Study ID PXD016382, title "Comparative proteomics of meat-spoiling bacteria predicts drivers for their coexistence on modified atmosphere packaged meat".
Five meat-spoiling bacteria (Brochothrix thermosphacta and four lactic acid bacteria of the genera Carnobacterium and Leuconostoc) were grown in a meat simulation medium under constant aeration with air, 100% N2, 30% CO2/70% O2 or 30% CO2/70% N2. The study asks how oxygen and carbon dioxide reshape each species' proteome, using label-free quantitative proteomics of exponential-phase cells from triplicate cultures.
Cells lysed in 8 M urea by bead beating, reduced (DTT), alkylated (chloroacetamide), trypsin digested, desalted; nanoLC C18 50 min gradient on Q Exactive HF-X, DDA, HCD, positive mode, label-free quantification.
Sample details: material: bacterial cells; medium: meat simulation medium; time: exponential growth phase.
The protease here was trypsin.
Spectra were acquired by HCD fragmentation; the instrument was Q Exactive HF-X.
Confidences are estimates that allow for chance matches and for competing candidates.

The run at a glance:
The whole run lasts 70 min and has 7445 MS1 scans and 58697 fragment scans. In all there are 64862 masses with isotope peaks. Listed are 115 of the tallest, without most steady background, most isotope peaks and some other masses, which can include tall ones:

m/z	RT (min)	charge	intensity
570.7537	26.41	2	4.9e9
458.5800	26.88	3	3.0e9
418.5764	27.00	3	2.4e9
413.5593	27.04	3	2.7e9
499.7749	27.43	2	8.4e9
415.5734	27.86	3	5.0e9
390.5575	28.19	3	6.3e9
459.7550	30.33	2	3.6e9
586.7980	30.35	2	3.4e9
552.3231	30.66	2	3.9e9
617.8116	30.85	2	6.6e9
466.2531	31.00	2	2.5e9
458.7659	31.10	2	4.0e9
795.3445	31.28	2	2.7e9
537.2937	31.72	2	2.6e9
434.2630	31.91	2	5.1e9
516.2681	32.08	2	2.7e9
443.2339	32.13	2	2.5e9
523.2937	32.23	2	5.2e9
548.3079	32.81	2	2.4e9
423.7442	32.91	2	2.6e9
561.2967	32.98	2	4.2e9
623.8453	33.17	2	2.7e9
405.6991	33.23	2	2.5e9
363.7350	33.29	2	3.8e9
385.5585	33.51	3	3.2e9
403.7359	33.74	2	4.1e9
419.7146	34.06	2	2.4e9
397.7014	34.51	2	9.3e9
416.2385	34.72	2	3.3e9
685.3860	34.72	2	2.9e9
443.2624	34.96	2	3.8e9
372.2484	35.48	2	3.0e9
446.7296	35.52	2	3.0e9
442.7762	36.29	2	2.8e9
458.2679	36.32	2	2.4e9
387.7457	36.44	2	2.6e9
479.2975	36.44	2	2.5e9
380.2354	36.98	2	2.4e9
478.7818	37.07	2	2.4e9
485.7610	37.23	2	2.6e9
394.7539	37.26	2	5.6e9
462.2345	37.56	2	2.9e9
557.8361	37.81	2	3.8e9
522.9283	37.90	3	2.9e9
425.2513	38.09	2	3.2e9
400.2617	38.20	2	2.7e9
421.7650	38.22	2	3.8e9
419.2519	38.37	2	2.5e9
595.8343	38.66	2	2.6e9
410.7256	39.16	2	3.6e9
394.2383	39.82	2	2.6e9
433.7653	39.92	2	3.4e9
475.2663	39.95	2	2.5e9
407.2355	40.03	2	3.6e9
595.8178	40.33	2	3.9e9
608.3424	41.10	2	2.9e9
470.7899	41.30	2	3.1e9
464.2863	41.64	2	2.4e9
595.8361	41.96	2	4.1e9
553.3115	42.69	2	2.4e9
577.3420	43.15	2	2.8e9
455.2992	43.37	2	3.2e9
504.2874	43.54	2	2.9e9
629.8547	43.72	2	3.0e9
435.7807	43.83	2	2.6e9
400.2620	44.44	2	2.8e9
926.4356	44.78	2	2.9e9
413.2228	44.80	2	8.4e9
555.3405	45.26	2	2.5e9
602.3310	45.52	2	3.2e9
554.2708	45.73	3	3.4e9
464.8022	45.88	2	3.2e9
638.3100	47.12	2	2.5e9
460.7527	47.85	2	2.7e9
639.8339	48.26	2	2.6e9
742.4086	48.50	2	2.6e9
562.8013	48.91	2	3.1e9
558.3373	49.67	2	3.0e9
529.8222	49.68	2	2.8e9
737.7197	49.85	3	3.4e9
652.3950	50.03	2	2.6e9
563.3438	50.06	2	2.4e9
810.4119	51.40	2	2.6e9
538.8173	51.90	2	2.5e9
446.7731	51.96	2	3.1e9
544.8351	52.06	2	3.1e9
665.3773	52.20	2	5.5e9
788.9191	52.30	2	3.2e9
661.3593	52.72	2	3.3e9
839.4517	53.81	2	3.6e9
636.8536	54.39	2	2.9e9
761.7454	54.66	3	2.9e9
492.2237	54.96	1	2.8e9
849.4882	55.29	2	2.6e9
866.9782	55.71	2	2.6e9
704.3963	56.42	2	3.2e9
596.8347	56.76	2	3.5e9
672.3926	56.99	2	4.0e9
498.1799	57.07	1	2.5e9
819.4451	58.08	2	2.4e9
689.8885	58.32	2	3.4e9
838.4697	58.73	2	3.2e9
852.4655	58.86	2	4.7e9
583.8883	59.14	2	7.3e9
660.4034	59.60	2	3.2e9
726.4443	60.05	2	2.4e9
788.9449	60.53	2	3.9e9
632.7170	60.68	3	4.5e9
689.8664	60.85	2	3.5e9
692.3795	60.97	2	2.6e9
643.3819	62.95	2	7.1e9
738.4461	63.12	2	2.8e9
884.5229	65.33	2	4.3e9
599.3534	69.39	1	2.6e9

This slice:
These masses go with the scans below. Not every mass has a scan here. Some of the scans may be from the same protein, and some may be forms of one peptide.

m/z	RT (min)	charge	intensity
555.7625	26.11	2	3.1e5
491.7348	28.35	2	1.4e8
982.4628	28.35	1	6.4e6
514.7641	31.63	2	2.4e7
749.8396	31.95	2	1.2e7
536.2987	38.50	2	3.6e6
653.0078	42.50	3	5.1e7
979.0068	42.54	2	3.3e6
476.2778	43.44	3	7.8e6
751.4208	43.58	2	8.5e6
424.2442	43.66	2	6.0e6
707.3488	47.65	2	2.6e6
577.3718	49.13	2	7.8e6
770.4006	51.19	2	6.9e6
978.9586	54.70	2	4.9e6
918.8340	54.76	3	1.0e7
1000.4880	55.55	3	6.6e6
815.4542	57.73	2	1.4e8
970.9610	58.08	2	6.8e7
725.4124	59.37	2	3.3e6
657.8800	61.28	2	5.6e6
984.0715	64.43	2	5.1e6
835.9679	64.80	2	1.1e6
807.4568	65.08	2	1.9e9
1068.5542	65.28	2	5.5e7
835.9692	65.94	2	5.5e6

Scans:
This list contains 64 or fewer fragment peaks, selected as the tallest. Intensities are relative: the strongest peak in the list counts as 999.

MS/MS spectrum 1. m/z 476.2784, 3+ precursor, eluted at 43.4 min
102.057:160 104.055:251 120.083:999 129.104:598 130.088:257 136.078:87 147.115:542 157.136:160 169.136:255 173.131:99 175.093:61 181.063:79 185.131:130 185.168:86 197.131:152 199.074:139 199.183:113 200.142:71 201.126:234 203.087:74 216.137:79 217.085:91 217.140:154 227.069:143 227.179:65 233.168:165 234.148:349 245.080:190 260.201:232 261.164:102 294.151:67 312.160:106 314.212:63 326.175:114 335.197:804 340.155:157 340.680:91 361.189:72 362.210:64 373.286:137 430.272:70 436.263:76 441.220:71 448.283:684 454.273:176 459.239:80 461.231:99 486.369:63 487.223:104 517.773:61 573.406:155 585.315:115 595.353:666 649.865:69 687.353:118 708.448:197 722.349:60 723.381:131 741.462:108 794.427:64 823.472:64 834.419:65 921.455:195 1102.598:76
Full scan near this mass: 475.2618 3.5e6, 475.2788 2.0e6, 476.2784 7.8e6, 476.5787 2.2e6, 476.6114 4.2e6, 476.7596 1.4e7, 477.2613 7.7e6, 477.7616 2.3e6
Ions assigned: 147.115 y1 +K | 260.201 y2 +I | 373.286 y3 +I | 486.369 y4 +L | 573.406 y5 +S | 741.462 y7 +GE[-18.0106] | 1102.598 y10 +EMT | 649.865 y12 2+ +PV | 454.273 b4 | 585.315 b5 +M | 129.104 y1-H2O | 130.088 y1-NH3 | 436.263 b4-H2O | 102.057 immonium E | 104.055 immonium M
Candidate: KPVEMTGE[-18.0106]SLIIK 60%; else KPVEMT[-18.0106]GESLIIK 25%
The doubt is over which residue is modified.

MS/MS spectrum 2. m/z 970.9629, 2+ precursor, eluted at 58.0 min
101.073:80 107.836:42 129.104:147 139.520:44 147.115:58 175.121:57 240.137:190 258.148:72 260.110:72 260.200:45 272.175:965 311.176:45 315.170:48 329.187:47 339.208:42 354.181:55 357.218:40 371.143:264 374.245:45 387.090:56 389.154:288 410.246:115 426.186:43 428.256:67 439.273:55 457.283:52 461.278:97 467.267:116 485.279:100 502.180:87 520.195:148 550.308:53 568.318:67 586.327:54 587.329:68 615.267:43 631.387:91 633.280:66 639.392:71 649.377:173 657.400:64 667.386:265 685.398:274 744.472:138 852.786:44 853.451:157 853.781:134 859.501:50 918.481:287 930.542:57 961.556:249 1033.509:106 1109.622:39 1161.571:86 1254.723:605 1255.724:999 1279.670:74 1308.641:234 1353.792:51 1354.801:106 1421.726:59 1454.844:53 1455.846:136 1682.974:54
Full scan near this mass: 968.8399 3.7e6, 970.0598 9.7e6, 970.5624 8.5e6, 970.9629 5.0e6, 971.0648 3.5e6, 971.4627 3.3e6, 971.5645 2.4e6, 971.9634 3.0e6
Ions assigned: 175.121 y1 +R | 272.175 y2 +P | 918.481 y8 | 1033.509 y9 +D | 1161.571 y10 +Q | 1308.641 y11 +F | 1421.726 y12 +I | 389.154 b3 +EMQ | 520.195 b4 +M | 633.280 b5 +I | 371.143 b3-H2O | 615.267 b5-H2O | 101.073 immonium Q
Candidate: EMQMIFQDPYASLDPR 99%
Apparently also in the isolation window: EKGGLTVPNLADLGLSNIK, 2+, precursor 970.06. Ions: 147.115 y1 | 258.148 b2 | 260.200 y2 | 315.170 b3 | 374.245 y3 | 461.278 y4 | 485.279 b5 | 586.327 b6 | 631.387 y6 | 685.398 b7 | 744.472 y7 | 859.501 y8 | 930.542 y9 | 1254.723 y12 | 1353.792 y13 | 1454.844 y14

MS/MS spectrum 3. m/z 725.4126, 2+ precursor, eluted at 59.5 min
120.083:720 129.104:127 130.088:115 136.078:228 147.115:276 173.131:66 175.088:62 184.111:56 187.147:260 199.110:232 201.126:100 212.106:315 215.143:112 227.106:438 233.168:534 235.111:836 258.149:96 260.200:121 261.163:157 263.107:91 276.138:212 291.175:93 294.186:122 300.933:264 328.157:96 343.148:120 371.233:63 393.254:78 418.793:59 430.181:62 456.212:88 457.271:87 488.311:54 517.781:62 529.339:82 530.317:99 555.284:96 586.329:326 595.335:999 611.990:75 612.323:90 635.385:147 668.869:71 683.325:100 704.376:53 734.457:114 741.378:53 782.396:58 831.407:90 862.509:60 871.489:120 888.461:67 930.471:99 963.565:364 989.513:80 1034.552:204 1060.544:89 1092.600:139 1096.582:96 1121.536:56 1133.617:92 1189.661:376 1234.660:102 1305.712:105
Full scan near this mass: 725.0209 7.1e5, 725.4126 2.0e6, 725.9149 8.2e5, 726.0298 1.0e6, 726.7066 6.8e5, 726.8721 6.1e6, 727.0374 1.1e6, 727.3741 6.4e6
Ions assigned: 147.115 y1 +K | 260.200 y2 +I | 488.311 y4 +EV | 635.385 y5 +F | 734.457 y6 +V | 862.509 y7 +Q | 963.565 y8 +T | 1092.600 y9 +E | 1189.661 y10 +P | 595.335 y10 2+ | 668.869 y11 2+ +F | 261.163 b2 +LF | 129.104 y1-H2O | 130.088 y1-NH3 | 586.329 y10-H2O 2+ | 233.168 a2 | 199.110 internal-PE-CO | 227.106 internal-PE | 328.157 internal-PET | 456.212 internal-PETQ | 555.284 internal-PETQV | 120.083 immonium F
Candidate: LFPETQVFEVIK 99%

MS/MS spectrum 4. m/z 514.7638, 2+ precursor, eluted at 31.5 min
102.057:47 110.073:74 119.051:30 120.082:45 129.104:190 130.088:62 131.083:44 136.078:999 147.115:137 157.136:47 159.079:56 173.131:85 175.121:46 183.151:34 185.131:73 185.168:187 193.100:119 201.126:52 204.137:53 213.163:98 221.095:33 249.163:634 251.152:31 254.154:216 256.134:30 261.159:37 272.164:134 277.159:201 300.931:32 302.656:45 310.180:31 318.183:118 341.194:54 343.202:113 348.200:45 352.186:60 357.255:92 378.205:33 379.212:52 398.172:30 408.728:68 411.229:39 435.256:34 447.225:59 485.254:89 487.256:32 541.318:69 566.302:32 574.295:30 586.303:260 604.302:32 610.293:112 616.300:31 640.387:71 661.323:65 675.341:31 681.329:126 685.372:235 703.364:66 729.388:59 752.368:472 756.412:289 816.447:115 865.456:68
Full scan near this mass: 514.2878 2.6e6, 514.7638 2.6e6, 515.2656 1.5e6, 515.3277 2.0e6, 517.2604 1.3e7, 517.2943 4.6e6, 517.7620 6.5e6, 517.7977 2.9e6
Ions assigned: 147.115 y1 +K | 261.159 y2 +N | 318.183 y3 +G | 447.225 y4 +E | 610.293 y5 +Y | 681.329 y6 +A | 752.368 y7 +A | 865.456 y8 +L | 277.159 b2 +YL | 348.200 b3 +A | 129.104 y1-H2O | 130.088 y1-NH3 | 249.163 a2 | 157.136 internal-LA-CO | 185.131 internal-LA | 102.057 immonium E | 136.078 immonium Y
Candidate: YLAAYEGNK 99%

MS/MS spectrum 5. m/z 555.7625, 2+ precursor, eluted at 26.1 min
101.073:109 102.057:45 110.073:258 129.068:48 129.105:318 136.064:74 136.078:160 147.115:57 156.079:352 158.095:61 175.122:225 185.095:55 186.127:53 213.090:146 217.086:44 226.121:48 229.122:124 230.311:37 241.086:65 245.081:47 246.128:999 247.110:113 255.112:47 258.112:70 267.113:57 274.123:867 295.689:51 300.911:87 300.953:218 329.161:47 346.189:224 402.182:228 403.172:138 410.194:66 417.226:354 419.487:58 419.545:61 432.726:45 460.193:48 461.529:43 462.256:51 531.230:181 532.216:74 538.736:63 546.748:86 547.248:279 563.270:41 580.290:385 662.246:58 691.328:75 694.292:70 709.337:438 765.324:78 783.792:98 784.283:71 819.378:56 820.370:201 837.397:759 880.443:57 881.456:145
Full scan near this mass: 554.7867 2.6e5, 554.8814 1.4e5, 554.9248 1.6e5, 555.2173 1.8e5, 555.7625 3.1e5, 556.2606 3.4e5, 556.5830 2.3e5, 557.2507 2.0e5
Ions assigned: -
Candidate: unknown

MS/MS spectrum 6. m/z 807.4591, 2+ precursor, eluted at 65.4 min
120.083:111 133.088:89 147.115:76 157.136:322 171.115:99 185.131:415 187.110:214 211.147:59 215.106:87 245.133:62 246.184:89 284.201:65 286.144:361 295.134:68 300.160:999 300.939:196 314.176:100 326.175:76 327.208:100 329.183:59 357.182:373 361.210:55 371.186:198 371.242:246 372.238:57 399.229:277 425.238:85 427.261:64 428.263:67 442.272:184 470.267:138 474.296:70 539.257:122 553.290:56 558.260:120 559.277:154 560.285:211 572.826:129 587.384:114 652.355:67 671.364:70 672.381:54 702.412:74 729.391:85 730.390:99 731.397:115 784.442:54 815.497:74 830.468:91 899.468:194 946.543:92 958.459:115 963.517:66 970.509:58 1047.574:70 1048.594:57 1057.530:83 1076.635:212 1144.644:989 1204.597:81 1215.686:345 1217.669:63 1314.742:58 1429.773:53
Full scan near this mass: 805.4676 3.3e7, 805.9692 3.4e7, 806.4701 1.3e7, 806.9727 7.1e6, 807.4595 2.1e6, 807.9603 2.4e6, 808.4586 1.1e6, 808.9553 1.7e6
Ions assigned: 147.115 y1 +K | 246.184 y2 +V | 361.210 y3 +D | 474.296 y4 +L | 587.384 y5 +L | 702.412 y6 +D | 815.497 y7 +L | 946.543 y8 +M | 1144.644 y10 +PT | 572.826 y10 2+ | 1215.686 y11 +A | 1314.742 y12 +V | 1429.773 y13 +D | 185.131 b2 +LA | 300.160 b3 +D | 399.229 b4 +V | 470.267 b5 +A | 157.136 a2 | 442.272 a5 | 171.115 internal-VA | 187.110 internal-DV-CO | 215.106 internal-DV | 245.133 internal-ML | 286.144 internal-ADV | 357.182 internal-ADVA
Candidate: LADVAPTMLDLLDVK 99%

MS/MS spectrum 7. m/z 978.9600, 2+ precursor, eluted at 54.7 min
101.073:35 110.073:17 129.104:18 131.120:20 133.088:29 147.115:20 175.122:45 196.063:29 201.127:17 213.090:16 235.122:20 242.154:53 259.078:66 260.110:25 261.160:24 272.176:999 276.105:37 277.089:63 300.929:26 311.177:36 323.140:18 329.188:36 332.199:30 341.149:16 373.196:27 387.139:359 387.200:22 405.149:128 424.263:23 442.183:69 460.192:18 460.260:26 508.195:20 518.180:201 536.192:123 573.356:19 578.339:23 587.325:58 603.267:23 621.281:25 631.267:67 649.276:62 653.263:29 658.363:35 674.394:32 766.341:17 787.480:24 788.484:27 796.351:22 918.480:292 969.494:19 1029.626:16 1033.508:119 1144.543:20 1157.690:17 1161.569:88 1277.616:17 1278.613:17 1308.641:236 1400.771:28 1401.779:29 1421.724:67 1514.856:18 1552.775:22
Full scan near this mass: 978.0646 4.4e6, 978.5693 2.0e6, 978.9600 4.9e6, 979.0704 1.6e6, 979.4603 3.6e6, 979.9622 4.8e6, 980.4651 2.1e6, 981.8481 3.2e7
Compared with scan 2, this peptide measures about 15.99 Da heavier. The peaks in common include that scan's y1, y2, y8, y9, y10, y11 and y12. Moved by the same mass: that scan's b3 to 405.149, b4 to 536.192, b5 to 649.276.
Ions assigned: 175.122 y1 +R | 272.176 y2 +P | 387.200 y3 +D | 587.325 y5 +SL | 658.363 y6 +A | 918.480 y8 +PY | 1033.508 y9 +D | 1161.569 y10 +Q | 1308.641 y11 +F | 1421.724 y12 +I | 1552.775 y13 +M | 277.089 b2 +EM[+15.9949] | 405.149 b3 +Q | 536.192 b4 +M | 649.276 b5 +I | 796.351 b6 +F | 1144.543 y10-NH3 | 213.090 b2-CH4SO | 259.078 b2-H2O | 341.149 b3-CH4SO | 387.139 b3-H2O | 518.180 b4-H2O | 631.267 b5-H2O | 508.195 a4 | 621.281 a5 | 201.127 internal-SL | 260.110 internal-QM | 276.105 internal-M[+15.9949]Q | 373.196 internal-QMI | 101.073 immonium Q
Candidate: EM[+15.9949]QMIFQDPYASLDPR 99%
Apparently also in the isolation window: LQSLLDQQQILTLQANK, 2+, precursor 977.57. Ions: 147.115 y1 | 242.154 b2 | 261.160 y2 | 329.188 b3 | 332.199 y3 | 460.260 y4 | 674.394 y6 | 787.480 y7

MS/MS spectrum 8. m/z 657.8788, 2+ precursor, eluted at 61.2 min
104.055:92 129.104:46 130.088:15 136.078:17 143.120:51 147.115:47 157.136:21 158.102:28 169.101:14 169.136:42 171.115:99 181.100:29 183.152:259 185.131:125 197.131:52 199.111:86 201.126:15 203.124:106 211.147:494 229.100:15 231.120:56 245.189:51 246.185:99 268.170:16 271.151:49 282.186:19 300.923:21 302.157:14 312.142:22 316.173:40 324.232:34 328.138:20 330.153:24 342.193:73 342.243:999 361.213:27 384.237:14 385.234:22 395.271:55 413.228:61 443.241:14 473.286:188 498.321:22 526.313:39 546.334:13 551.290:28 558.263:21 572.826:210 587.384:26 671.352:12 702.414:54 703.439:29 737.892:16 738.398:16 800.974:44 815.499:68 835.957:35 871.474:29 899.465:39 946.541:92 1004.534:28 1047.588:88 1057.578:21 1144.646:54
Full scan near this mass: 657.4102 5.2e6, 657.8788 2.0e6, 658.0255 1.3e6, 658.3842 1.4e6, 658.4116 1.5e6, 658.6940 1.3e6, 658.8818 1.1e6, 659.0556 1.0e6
Relative to scan 6, the neutral mass is about 299.16 Da lighter. Recurring here: scan 6's y2, y3, y5, y6, y7, y8, y10 and y10 2+.
Ions assigned: 147.115 y1 +K | 246.185 y2 +V | 361.213 y3 +D | 587.384 y5 +LL | 702.414 y6 +D | 815.499 y7 +L | 946.541 y8 +M | 1047.588 y9 +T | 1144.646 y10 +P | 572.826 y10 2+ | 171.115 b2 +VA | 268.170 b3 +P | 129.104 y1-H2O | 130.088 y1-NH3 | 143.120 a2 | 312.142 internal-PTM-H2O | 330.153 internal-PTM | 443.241 internal-PTML | 558.263 internal-PTMLD | 671.352 internal-PTMLDL | 104.055 immonium M
Candidate: VAPTMLDLLDVK 99%

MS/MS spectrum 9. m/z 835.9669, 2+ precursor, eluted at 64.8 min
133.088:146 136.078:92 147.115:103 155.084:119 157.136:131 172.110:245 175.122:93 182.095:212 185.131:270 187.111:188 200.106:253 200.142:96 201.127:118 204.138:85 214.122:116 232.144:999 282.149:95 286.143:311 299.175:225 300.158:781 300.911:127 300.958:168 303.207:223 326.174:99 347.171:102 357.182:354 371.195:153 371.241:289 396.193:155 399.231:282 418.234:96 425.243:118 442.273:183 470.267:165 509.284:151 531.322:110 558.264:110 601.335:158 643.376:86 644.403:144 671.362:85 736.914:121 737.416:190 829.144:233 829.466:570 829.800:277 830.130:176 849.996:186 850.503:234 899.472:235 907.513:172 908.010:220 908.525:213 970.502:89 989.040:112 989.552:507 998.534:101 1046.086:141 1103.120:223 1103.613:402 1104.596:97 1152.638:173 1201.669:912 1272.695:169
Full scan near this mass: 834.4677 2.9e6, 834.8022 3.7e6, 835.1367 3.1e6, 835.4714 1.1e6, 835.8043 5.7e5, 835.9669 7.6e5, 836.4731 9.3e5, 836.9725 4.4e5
Relative to scan 6, this peptide measures about 57.02 Da heavier. The peaks in common include that scan's b2, b3, b4 and b5. Moved by the same mass: scan 6's y2 to 303.207, y3 to 418.234, y4 to 531.322, y5 to 644.403, y10 to 1201.669.
Ions assigned: 204.138 y1 +K[+57.0215] | 303.207 y2 +V | 418.234 y3 +D | 531.322 y4 +L | 644.403 y5 +L | 1104.596 y9 | 1201.669 y10 +P | 601.335 y10 2+ | 1272.695 y11 +A | 185.131 b2 +LA | 300.158 b3 +D | 399.231 b4 +V | 470.267 b5 +A | 187.111 y1-NH3 | 282.149 b3-H2O | 157.136 a2 | 442.273 a5 | 286.143 internal-ADV | 357.182 internal-ADVA | 558.264 internal-PTMLD
Candidate: LADVAPTMLDLLDVK[+57.0215] 75%

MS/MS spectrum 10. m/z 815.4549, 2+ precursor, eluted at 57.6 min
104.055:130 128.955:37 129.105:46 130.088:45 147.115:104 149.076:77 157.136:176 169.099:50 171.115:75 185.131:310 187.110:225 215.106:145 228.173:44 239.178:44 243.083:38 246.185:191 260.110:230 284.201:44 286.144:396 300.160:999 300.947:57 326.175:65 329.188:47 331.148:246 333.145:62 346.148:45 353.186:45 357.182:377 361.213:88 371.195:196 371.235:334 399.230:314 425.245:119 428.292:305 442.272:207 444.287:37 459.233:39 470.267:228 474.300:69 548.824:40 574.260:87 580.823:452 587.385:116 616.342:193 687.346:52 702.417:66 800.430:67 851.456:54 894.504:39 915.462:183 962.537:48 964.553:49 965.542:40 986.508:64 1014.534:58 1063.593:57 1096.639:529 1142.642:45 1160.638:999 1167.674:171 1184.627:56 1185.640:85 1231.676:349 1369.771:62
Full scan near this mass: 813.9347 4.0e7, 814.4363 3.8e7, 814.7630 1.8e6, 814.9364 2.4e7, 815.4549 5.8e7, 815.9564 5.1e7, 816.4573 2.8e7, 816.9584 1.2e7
Relative to scan 6, this peptide measures about 15.99 Da heavier. Recurring here: scan 6's b4, b5, y1, y2, y3, y4, y5 and y6. Moved by the same mass, divided by the ion's charge: scan 6's y8 to 962.537, y10 to 1160.638, y10 2+ to 580.823, y11 to 1231.676.
Ions assigned: 147.115 y1 +K | 246.185 y2 +V | 361.213 y3 +D | 474.300 y4 +L | 587.385 y5 +L | 702.417 y6 +D | 962.537 y8 +M[+15.9949]L | 1063.593 y9 +T | 1160.638 y10 +P | 580.823 y10 2+ | 1231.676 y11 +A | 616.342 y11 2+ | 185.131 b2 +LA | 300.160 b3 +D | 399.230 b4 +V | 470.267 b5 +A | 129.105 y1-H2O | 130.088 y1-NH3 | 228.173 y2-H2O | 1096.639 y10-CH4SO | 548.824 y10-CH4SO 2+ | 1167.674 y11-CH4SO | 157.136 a2 | 371.235 a4 | 442.272 a5 | 169.099 internal-AP | 171.115 internal-VA | 187.110 internal-DV-CO | 215.106 internal-DV | 286.144 internal-ADV | 346.148 internal-PTM[+15.9949] | 357.182 internal-ADVA | 459.233 internal-PTM[+15.9949]L | 574.260 internal-PTM[+15.9949]LD | 687.346 internal-PTM[+15.9949]LDL | 104.055 immonium M
Candidate: LADVAPTM[+15.9949]LDLLDVK 99%

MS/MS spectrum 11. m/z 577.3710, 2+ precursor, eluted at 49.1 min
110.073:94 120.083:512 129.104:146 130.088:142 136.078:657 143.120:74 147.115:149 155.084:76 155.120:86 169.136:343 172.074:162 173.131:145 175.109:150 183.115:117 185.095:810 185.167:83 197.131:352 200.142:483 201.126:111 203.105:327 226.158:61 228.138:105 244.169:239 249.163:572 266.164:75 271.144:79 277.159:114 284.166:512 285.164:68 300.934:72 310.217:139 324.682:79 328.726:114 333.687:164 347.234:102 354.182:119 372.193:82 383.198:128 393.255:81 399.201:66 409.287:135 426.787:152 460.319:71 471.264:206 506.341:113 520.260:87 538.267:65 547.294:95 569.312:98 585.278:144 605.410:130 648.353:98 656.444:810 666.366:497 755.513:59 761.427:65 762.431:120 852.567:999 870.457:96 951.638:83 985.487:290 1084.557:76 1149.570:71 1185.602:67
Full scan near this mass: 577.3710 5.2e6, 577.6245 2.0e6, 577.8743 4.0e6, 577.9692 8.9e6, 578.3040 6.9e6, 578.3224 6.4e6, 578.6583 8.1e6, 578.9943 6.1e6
Ions assigned: 147.115 y1 +K | 347.234 y3 +VT | 460.319 y4 +I | 656.444 y6 +PV | 328.726 y6 2+ | 755.513 y7 +V | 852.567 y8 +P | 426.787 y8 2+ | 951.638 y9 +V | 203.105 b2 +TT | 129.104 y1-H2O | 130.088 y1-NH3 | 185.095 b2-H2O | 284.166 b3-H2O | 175.109 a2 | 310.217 internal-PVI | 393.255 internal-VPVP | 409.287 internal-VPVI | 506.341 internal-PVPVI | 605.410 internal-PVPVIV
Candidate: TTVPVPVIVTK 99%

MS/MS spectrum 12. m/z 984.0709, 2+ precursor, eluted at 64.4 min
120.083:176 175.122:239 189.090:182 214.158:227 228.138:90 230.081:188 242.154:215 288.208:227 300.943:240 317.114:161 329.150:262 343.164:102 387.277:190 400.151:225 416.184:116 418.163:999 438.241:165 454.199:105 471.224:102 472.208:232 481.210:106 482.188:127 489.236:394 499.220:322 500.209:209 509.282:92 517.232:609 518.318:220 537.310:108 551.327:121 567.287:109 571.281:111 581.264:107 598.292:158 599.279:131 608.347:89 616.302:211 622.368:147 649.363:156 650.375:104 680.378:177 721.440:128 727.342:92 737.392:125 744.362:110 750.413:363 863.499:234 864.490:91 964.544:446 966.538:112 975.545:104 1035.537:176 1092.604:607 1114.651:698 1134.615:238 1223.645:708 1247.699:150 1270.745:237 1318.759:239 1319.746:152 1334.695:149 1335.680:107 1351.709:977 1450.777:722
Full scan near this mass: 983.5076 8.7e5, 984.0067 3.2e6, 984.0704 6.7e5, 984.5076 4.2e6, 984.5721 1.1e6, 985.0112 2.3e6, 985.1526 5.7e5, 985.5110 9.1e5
Ions assigned: 1114.651 y10 | 1270.745 y12 +GV | 863.499 y16 2+ | 242.154 b2 +QI | 567.287 b5-NH3 | 737.392 b7-NH3 | 214.158 a2 | 975.545 parent-NH3 2+
Candidate: QILDNLGVPIIDDSILTK 60%

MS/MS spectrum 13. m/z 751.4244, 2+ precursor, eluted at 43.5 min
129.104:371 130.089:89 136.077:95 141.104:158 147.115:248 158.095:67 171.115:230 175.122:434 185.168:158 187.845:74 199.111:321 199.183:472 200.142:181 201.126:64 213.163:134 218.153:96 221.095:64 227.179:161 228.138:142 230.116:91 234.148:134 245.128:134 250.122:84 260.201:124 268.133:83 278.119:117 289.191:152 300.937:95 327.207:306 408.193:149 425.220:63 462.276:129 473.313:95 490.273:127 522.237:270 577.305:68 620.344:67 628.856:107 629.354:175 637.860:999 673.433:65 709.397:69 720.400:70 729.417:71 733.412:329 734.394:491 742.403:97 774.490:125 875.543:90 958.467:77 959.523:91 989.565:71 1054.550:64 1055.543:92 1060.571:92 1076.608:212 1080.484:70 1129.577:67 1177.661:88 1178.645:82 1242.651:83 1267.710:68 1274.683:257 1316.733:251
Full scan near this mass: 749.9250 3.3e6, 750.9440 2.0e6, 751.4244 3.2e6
Ions assigned: -
Candidate: no confident match

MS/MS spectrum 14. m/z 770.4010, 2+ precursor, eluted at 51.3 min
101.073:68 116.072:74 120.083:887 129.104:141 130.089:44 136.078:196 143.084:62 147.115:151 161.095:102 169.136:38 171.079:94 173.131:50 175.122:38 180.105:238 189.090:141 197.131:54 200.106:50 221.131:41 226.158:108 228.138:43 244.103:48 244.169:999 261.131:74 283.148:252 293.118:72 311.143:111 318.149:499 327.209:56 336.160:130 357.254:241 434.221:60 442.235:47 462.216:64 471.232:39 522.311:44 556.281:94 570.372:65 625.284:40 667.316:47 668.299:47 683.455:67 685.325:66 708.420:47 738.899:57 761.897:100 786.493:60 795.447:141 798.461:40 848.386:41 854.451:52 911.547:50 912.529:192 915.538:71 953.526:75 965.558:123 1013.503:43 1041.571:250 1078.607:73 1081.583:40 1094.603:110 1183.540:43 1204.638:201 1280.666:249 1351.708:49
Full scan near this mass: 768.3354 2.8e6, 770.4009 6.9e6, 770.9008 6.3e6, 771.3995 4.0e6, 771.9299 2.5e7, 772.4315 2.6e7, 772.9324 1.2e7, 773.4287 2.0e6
Ions assigned: 147.115 y1 +K | 244.169 y2 +P | 357.254 y3 +I | 570.372 y5 +NV | 683.455 y6 +L | 912.529 y8 +ND | 1041.571 y9 +E | 1204.638 y10 +Y | 1351.708 y11 +F | 189.090 b2 +ST | 336.160 b3 +F | 1183.540 b10 | 129.104 y1-H2O | 130.089 y1-NH3 | 226.158 y2-H2O | 171.079 b2-H2O | 318.149 b3-H2O | 161.095 a2 | 228.138 internal-LN | 283.148 internal-FY-CO | 293.118 internal-YE | 311.143 internal-FY | 327.209 internal-LNV | 442.235 internal-DLNV | 120.083 immonium F | 136.078 immonium Y
Candidate: STFYENDLNVIPK 99%
Apparently also in the isolation window: LM[+15.9949]GEEGLSSVFVTR, 2+, precursor 770.90. Ions: 175.122 y1 | 261.131 b2 | 522.311 y4 | 795.447 y7 | 965.558 y9 | 1094.603 y10 | 1280.666 y12

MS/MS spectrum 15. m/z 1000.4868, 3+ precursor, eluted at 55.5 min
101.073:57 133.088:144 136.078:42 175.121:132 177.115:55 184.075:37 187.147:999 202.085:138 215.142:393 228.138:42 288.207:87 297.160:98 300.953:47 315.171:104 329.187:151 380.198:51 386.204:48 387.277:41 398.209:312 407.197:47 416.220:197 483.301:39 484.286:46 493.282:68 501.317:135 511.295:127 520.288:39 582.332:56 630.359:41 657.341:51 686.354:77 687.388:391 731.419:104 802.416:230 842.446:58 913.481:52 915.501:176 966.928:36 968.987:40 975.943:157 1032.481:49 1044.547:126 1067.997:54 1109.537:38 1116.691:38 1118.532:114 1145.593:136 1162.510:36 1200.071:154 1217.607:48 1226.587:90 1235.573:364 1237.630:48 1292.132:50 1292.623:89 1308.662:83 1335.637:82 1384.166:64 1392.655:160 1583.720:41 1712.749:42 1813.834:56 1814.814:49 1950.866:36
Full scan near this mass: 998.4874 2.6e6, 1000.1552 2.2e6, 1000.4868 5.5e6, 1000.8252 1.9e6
Ions assigned: 175.121 y1 +R | 288.207 y2 +L | 387.277 y3 +V | 501.317 y4 +N | 630.359 y5 +E | 687.388 y6 +G | 802.416 y7 +D | 915.501 y8 +L | 1044.547 y9 +E | 1145.593 y10 +T | 1308.662 y11 +Y | 1583.720 y13 +C[+57.0215]D | 1712.749 y14 +E | 1813.834 y15 +T | 1950.866 y16 +H | 975.943 y16 2+ | 1032.481 y17 2+ +I | 1067.997 y18 2+ +A | 1118.532 y19 2+ +T | 1200.071 y20 2+ +Y | 1235.573 y21 2+ +A | 1292.132 y22 2+ +I | 1335.637 y23 2+ +S | 1392.655 y24 2+ +N | 215.142 b2 +TI | 329.187 b3 +N | 416.220 b4 +S | 966.928 y16-H2O 2+ | 1226.587 y21-H2O 2+ | 398.209 b4-H2O | 511.295 b5-H2O | 582.332 b6-H2O | 187.147 a2 | 184.075 internal-NS-H2O | 202.085 internal-NS | 228.138 internal-IN | 297.160 internal-INS-H2O | 315.171 internal-INS | 407.197 internal-AYTA | 136.078 immonium Y | 1292.623 y22 2+ iso1
Candidate: TINSIAYTAIHTEC[+57.0215]DYTELDGENVLR via the M+1 peak 99%

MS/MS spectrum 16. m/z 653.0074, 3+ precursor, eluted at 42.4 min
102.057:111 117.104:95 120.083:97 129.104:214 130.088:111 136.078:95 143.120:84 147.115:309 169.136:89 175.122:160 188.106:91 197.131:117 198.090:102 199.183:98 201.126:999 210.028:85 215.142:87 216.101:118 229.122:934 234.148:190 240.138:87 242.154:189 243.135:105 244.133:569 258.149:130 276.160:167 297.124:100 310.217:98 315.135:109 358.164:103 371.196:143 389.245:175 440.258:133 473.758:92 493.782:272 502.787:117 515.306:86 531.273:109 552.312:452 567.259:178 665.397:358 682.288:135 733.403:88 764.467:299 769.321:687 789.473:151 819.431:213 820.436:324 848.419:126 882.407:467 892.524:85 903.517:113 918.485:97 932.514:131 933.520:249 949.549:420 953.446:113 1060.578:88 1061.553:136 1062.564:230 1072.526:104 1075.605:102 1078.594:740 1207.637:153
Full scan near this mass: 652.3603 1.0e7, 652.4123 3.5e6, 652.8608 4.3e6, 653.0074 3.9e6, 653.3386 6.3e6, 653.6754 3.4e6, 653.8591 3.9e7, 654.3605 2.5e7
Ions assigned: 175.122 y1 +R | 567.259 y4 +NYD | 682.288 y5 +D | 769.321 y6 +S | 882.407 y7 +I | 953.446 y8 +A | 789.473 b8 | 903.517 b9 +N | 502.787 b10 2+ +T | 1075.605 b11 +A | 310.217 b3-H2O | 493.782 b10-H2O 2+ | 199.183 a2 | 136.078 immonium Y
Candidate: ILTHGGPLNTAISDNYDR 90%
Apparently also in the isolation window: VEEGQVIYIEK, 2+, precursor 653.86. Ions: 147.115 y1 | 229.122 b2 | 276.160 y2 | 358.164 b3 | 389.245 y3 | 552.312 y4 | 665.397 y5 | 764.467 y6 | 892.524 y7 | 949.549 y8 | 1078.594 y9 | 1207.637 y10

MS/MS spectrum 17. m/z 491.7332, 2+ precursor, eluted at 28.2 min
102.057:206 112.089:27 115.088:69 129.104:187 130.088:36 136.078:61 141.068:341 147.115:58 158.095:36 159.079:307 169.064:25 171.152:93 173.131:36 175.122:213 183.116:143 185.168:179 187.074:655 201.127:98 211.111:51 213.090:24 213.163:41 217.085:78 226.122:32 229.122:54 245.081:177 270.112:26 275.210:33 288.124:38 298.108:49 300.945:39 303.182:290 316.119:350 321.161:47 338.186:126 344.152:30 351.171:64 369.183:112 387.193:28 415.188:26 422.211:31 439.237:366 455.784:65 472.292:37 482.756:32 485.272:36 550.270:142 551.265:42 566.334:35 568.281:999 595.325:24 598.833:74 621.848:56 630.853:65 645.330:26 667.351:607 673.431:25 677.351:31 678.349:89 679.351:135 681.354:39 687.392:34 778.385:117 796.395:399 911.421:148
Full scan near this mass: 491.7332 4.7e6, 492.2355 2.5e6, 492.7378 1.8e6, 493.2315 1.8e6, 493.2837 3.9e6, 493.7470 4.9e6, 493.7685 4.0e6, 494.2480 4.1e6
Ions assigned: 175.122 y1 +R | 338.186 y2 +Y | 439.237 y3 +T | 568.281 y4 +E | 667.351 y5 +V | 796.395 y6 +E | 911.421 y7 +D | 187.074 b2 +AD | 316.119 b3 +E | 415.188 b4 +V | 158.095 y1-NH3 | 321.161 y2-NH3 | 422.211 y3-NH3 | 550.270 y4-H2O | 778.385 y6-H2O | 169.064 b2-H2O | 298.108 b3-H2O | 159.079 a2 | 288.124 a3 | 387.193 a4 | 201.127 internal-EV-CO | 211.111 internal-EV-H2O | 217.085 internal-DE-CO | 229.122 internal-EV | 245.081 internal-DE | 344.152 internal-DEV | 102.057 immonium E | 112.089 immonium R-NH3 | 136.078 immonium Y
Candidate: ADEVETYR 99%

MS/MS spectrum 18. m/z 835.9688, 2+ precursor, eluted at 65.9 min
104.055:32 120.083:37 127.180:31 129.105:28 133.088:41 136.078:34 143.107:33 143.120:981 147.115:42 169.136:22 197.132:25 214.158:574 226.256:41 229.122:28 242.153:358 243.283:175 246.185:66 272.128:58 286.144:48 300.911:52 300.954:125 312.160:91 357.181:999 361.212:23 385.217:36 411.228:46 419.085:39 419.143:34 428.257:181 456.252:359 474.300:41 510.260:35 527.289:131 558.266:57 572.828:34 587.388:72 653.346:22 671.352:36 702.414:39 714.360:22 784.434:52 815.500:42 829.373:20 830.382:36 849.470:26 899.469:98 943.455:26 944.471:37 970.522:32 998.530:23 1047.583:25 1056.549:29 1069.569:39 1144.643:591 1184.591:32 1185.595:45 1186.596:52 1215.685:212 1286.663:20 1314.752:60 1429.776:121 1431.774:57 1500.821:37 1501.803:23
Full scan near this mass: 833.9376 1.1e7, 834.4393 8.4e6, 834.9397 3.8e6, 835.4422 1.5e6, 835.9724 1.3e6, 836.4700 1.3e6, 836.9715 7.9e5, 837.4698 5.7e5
Relative to scan 6, this peptide measures about 57.02 Da heavier. Shared peaks include that scan's y5, y6, y7, y10, y10 2+, y11, y12 and y13. Moved by the same mass: that scan's b2 to 242.153, b3 to 357.181, b4 to 456.252, b5 to 527.289.
Ions assigned: 147.115 y1 +K | 246.185 y2 +V | 361.212 y3 +D | 474.300 y4 +L | 587.388 y5 +L | 702.414 y6 +D | 815.500 y7 +L | 1047.583 y9 +TM | 1144.643 y10 +P | 572.828 y10 2+ | 1215.685 y11 +A | 1314.752 y12 +V | 1429.776 y13 +D | 1500.821 y14 +A | 242.153 b2 +[+57.0215]-LA | 357.181 b3 +D | 456.252 b4 +V | 527.289 b5 +A | 129.105 y1-H2O | 143.120 a1 | 214.158 a2 | 428.257 a4 | 229.122 internal-LD | 286.144 internal-ADV | 558.266 internal-PTMLD | 671.352 internal-PTMLDL | 104.055 immonium M
Candidate: [+57.0215]-LADVAPTMLDLLDVK 90%

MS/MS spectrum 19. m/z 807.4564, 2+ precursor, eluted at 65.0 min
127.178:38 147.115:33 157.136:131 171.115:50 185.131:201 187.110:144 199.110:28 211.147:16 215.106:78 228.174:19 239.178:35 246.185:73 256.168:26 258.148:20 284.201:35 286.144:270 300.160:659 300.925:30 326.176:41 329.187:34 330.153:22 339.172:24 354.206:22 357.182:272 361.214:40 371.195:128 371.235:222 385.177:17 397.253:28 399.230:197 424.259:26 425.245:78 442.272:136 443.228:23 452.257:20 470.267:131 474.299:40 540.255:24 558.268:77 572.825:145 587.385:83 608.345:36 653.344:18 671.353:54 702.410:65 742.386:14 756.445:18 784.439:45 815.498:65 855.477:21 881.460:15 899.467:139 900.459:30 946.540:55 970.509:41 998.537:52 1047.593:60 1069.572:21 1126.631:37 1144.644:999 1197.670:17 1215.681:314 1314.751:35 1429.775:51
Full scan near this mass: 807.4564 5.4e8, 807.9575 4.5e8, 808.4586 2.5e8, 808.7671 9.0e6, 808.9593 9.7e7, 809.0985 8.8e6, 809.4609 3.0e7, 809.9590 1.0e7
The same precursor as scan 6 and at about the same time. Recurring here: that scan's y6, y7, y8, y10, y10 2+, y11, y12 and y13.
Ions assigned: 147.115 y1 +K | 246.185 y2 +V | 361.214 y3 +D | 474.299 y4 +L | 587.385 y5 +L | 702.410 y6 +D | 815.498 y7 +L | 946.540 y8 +M | 1047.593 y9 +T | 1144.644 y10 +P | 572.825 y10 2+ | 1215.681 y11 +A | 608.345 y11 2+ | 1314.751 y12 +V | 1429.775 y13 +D | 185.131 b2 +LA | 300.160 b3 +D | 399.230 b4 +V | 470.267 b5 +A | 228.174 y2-H2O | 1126.631 y10-H2O | 1197.670 y11-H2O | 452.257 b5-H2O | 157.136 a2 | 371.235 a4 | 442.272 a5 | 171.115 internal-VA | 187.110 internal-DV-CO | 199.110 internal-PT | 215.106 internal-DV | 286.144 internal-ADV | 330.153 internal-PTM | 357.182 internal-ADVA | 558.268 internal-PTMLD | 671.353 internal-PTMLDL
Candidate: LADVAPTMLDLLDVK 99%

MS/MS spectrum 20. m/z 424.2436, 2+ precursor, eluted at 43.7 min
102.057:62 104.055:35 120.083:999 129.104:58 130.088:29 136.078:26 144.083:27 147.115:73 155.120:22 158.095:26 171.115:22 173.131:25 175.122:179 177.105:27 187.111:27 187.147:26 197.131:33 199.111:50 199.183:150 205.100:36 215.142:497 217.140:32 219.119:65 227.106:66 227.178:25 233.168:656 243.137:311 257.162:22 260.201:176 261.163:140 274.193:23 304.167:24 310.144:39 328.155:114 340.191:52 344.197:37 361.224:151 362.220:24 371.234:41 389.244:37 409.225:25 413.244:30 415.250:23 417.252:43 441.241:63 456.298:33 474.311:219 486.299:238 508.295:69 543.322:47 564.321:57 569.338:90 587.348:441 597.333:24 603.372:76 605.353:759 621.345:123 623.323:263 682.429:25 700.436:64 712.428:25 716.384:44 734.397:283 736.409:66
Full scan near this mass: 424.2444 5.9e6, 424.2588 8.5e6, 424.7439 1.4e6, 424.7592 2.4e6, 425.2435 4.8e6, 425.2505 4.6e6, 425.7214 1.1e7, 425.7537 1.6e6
Ions assigned: 175.122 y1 +R | 274.193 y2 +V | 361.224 y3 +S | 474.311 y4 +L | 605.353 y5 +M | 734.397 y6 +E | 243.137 b2 +LE | 158.095 y1-NH3 | 257.162 y2-NH3 | 344.197 y3-NH3 | 456.298 y4-H2O | 587.348 y5-H2O | 716.384 y6-H2O | 215.142 a2 | 102.057 immonium E | 104.055 immonium M
Candidate: LEMLSVR 99%

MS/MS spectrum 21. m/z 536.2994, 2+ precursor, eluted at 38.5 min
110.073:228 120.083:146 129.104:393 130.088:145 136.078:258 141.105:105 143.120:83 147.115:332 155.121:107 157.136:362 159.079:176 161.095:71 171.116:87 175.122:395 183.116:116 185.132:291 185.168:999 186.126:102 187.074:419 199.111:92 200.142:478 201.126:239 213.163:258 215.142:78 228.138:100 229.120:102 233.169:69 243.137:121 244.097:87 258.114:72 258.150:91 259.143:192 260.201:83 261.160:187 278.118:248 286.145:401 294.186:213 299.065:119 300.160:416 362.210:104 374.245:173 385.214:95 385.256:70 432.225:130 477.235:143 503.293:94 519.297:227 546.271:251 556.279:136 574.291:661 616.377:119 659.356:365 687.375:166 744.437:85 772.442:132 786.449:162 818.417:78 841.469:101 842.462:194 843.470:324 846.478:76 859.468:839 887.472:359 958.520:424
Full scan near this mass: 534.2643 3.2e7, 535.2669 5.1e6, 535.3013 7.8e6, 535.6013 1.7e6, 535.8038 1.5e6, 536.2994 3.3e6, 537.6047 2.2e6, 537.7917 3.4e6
Ions assigned: 147.115 y1 +K | 261.160 y2 +N | 432.225 y4 +GN | 546.271 y5 +N | 659.356 y6 +L | 772.442 y7 +I | 887.472 y8 +D | 185.132 b2 +IA | 300.160 b3 +D | 129.104 y1-H2O | 130.088 y1-NH3 | 157.136 a2
Candidate: IADILNGNNK 99%
Apparently also in the isolation window: IVDQLEAGVK, 2+, precursor 536.31. Ions: 213.163 b2 | 374.245 y4 | 503.293 y5 | 616.377 y6 | 744.437 y7 | 859.468 y8

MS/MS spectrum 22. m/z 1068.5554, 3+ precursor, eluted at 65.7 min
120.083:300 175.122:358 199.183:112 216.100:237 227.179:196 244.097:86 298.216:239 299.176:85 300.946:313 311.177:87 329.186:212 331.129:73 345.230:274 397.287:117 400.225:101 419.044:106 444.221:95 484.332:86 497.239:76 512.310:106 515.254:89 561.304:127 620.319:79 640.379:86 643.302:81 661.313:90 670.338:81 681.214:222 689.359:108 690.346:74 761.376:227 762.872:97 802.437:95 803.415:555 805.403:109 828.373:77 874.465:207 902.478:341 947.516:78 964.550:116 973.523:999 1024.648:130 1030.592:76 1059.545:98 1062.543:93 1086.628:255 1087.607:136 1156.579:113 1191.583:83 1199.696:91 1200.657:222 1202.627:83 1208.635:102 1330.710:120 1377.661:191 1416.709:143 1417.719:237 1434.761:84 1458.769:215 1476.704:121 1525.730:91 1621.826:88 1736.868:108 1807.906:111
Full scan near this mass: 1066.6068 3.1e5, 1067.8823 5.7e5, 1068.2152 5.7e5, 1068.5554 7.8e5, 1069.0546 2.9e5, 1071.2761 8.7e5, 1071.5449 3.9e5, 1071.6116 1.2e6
Ions assigned: 175.122 y1 +R | 345.230 y3 +GI | 561.304 y5 +TD | 689.359 y6 +Q | 803.415 y7 +N | 902.478 y8 +V | 973.523 y9 +A | 1200.657 y11 +NI | 1416.709 y13 +SE | 227.179 b2 +II | 298.216 b3 +A | 397.287 b4 +V | 512.310 b5 +D | 640.379 b6 +Q | 964.550 b10 | 1208.635 b12 +EN[+0.9840] | 1525.730 b15 +MAD | 947.516 b10-NH3 | 1191.583 b12-NH3 | 199.183 a2 | 216.100 internal-DQ-CO | 244.097 internal-DQ | 299.176 internal-NIA | 331.129 internal-SEN | 120.083 immonium F | 1417.719 y13 iso1
Candidate: IIAVDQGPGIEN[+0.9840]MADFLSENIAVNQTDGIR via the M+2 peak 45%; else IIAVDQGPGIENMADFLSENIAVNQTDGIR via the M+3 peak 45%
Either deamidation, or the instrument picked a heavier isotope.

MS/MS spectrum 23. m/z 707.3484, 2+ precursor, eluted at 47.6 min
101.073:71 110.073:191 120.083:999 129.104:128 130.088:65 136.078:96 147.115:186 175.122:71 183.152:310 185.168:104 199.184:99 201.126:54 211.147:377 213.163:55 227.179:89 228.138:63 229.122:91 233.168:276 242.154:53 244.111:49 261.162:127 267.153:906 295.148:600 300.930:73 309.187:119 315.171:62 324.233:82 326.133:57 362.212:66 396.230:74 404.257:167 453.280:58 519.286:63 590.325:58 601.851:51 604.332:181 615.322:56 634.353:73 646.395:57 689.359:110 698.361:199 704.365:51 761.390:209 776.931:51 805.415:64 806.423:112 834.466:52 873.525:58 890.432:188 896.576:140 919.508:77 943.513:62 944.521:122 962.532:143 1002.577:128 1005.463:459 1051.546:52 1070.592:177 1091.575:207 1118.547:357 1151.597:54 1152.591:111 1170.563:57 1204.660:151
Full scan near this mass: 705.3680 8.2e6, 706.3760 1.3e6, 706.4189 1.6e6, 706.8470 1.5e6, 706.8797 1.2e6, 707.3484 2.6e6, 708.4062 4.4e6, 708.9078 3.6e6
Ions assigned: 147.115 y1 +K | 404.257 y4 +GSL | 519.286 y5 +D | 590.325 y6 +A | 704.365 y7 +N | 761.390 y8 +G | 890.432 y9 +E | 1005.463 y10 +D | 1118.547 y11 +I | 295.148 b2 +FF | 129.104 y1-H2O | 130.088 y1-NH3 | 267.153 a2 | 201.126 internal-SL | 229.122 internal-ID | 233.168 internal-FI-CO | 261.162 internal-FI | 120.083 immonium F
Candidate: FFIDEGNADGSLK via the M+1 peak 99%

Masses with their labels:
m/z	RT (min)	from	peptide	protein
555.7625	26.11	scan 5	unlabelled	-
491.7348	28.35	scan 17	ADEVETYR	oppF
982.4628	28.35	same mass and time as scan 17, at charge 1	ADEVETYR	oppF
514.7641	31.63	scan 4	YLAAYEGNK	8-oxo-dGTP diphosphatase (A0A1D2LEI1)
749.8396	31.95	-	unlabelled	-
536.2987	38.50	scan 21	IADILNGNNK	TetR/AcrR family transcriptional regulator (A0A1D2LXV7)
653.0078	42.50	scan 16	ILTHGGPLNTAISDNYDR	cutC
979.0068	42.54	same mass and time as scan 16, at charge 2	ILTHGGPLNTAISDNYDR	cutC
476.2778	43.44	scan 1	KPVEMTGE[-18.0106]SLIIK (site uncertain)	pgm
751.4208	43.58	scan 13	unlabelled	-
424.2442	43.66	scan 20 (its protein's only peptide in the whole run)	LEMLSVR	Putative Serine/threonine-protein kinase RsbT (A0A1D2KXX5) (rests on one peptide)
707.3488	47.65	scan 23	FFIDEGNADGSLK via the M+1 peak	TetR/AcrR family transcriptional regulator (A0A1D2LXV7)
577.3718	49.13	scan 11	TTVPVPVIVTK	pgm
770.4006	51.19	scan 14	STFYENDLNVIPK	Lipoprotein (A0A1D2LFS4)
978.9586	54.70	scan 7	EM[+15.9949]QMIFQDPYASLDPR	oppF
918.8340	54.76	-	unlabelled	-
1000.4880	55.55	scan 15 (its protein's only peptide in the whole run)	TINSIAYTAIHTEC[+57.0215]DYTELDGENVLR via the M+1 peak	3-keto-disaccharide hydrolase domain-containing protein (A0A2X0QJF1) (rests on one peptide)
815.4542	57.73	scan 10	LADVAPTM[+15.9949]LDLLDVK	pgm
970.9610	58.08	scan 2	EMQMIFQDPYASLDPR	oppF
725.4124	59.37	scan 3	LFPETQVFEVIK	TetR/AcrR family transcriptional regulator (A0A1D2LXV7)
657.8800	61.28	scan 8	VAPTMLDLLDVK	pgm
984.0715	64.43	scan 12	QILDNLGVPIIDDSILTK (uncertain)	TetR/AcrR family transcriptional regulator (A0A1D2LXV7), if the peptide is right
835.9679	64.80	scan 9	LADVAPTMLDLLDVK[+57.0215] (uncertain)	pgm, if the peptide is right
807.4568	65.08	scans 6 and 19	LADVAPTMLDLLDVK	pgm
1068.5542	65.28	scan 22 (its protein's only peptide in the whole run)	IIAVDQGPGIEN[+0.9840]MADFLSENIAVNQTDGIR via the M+2 peak (uncertain)	Putative Serine/threonine-protein kinase RsbT (A0A1D2KXX5) (rests on one peptide)
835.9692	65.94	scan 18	[+57.0215]-LADVAPTMLDLLDVK	pgm

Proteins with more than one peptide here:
- Scans 1, 6, 8, 10, 11, 18 and 19: 4 peptides of 2,3-bisphosphoglycerate-independent phosphoglycerate mutase (pgm, A0A2X0R8V4). These scans cover residues 461-471 and 482-509 of its 509 residues. Scan 9 may belong here too.
- Scans 2, 7 and 17: 2 peptides of ABC transporter ATP-binding protein (oppF, A0A1D2KE04). These scans cover residues 92-107 and 302-309 of its 322 residues.
- Scans 3, 21 and 23: 3 peptides of TetR/AcrR family transcriptional regulator (CNY62_08620, A0A1D2LXV7). These scans cover residues 65-76, 134-146 and 204-213 of its 213 residues. Scan 12 may belong here too.
- Scans 20 and 22: 2 peptides of Putative Serine/threonine-protein kinase RsbT (BTBSAS_10302, A0A1D2KXX5). These scans cover residues 74-110 of its 139 residues.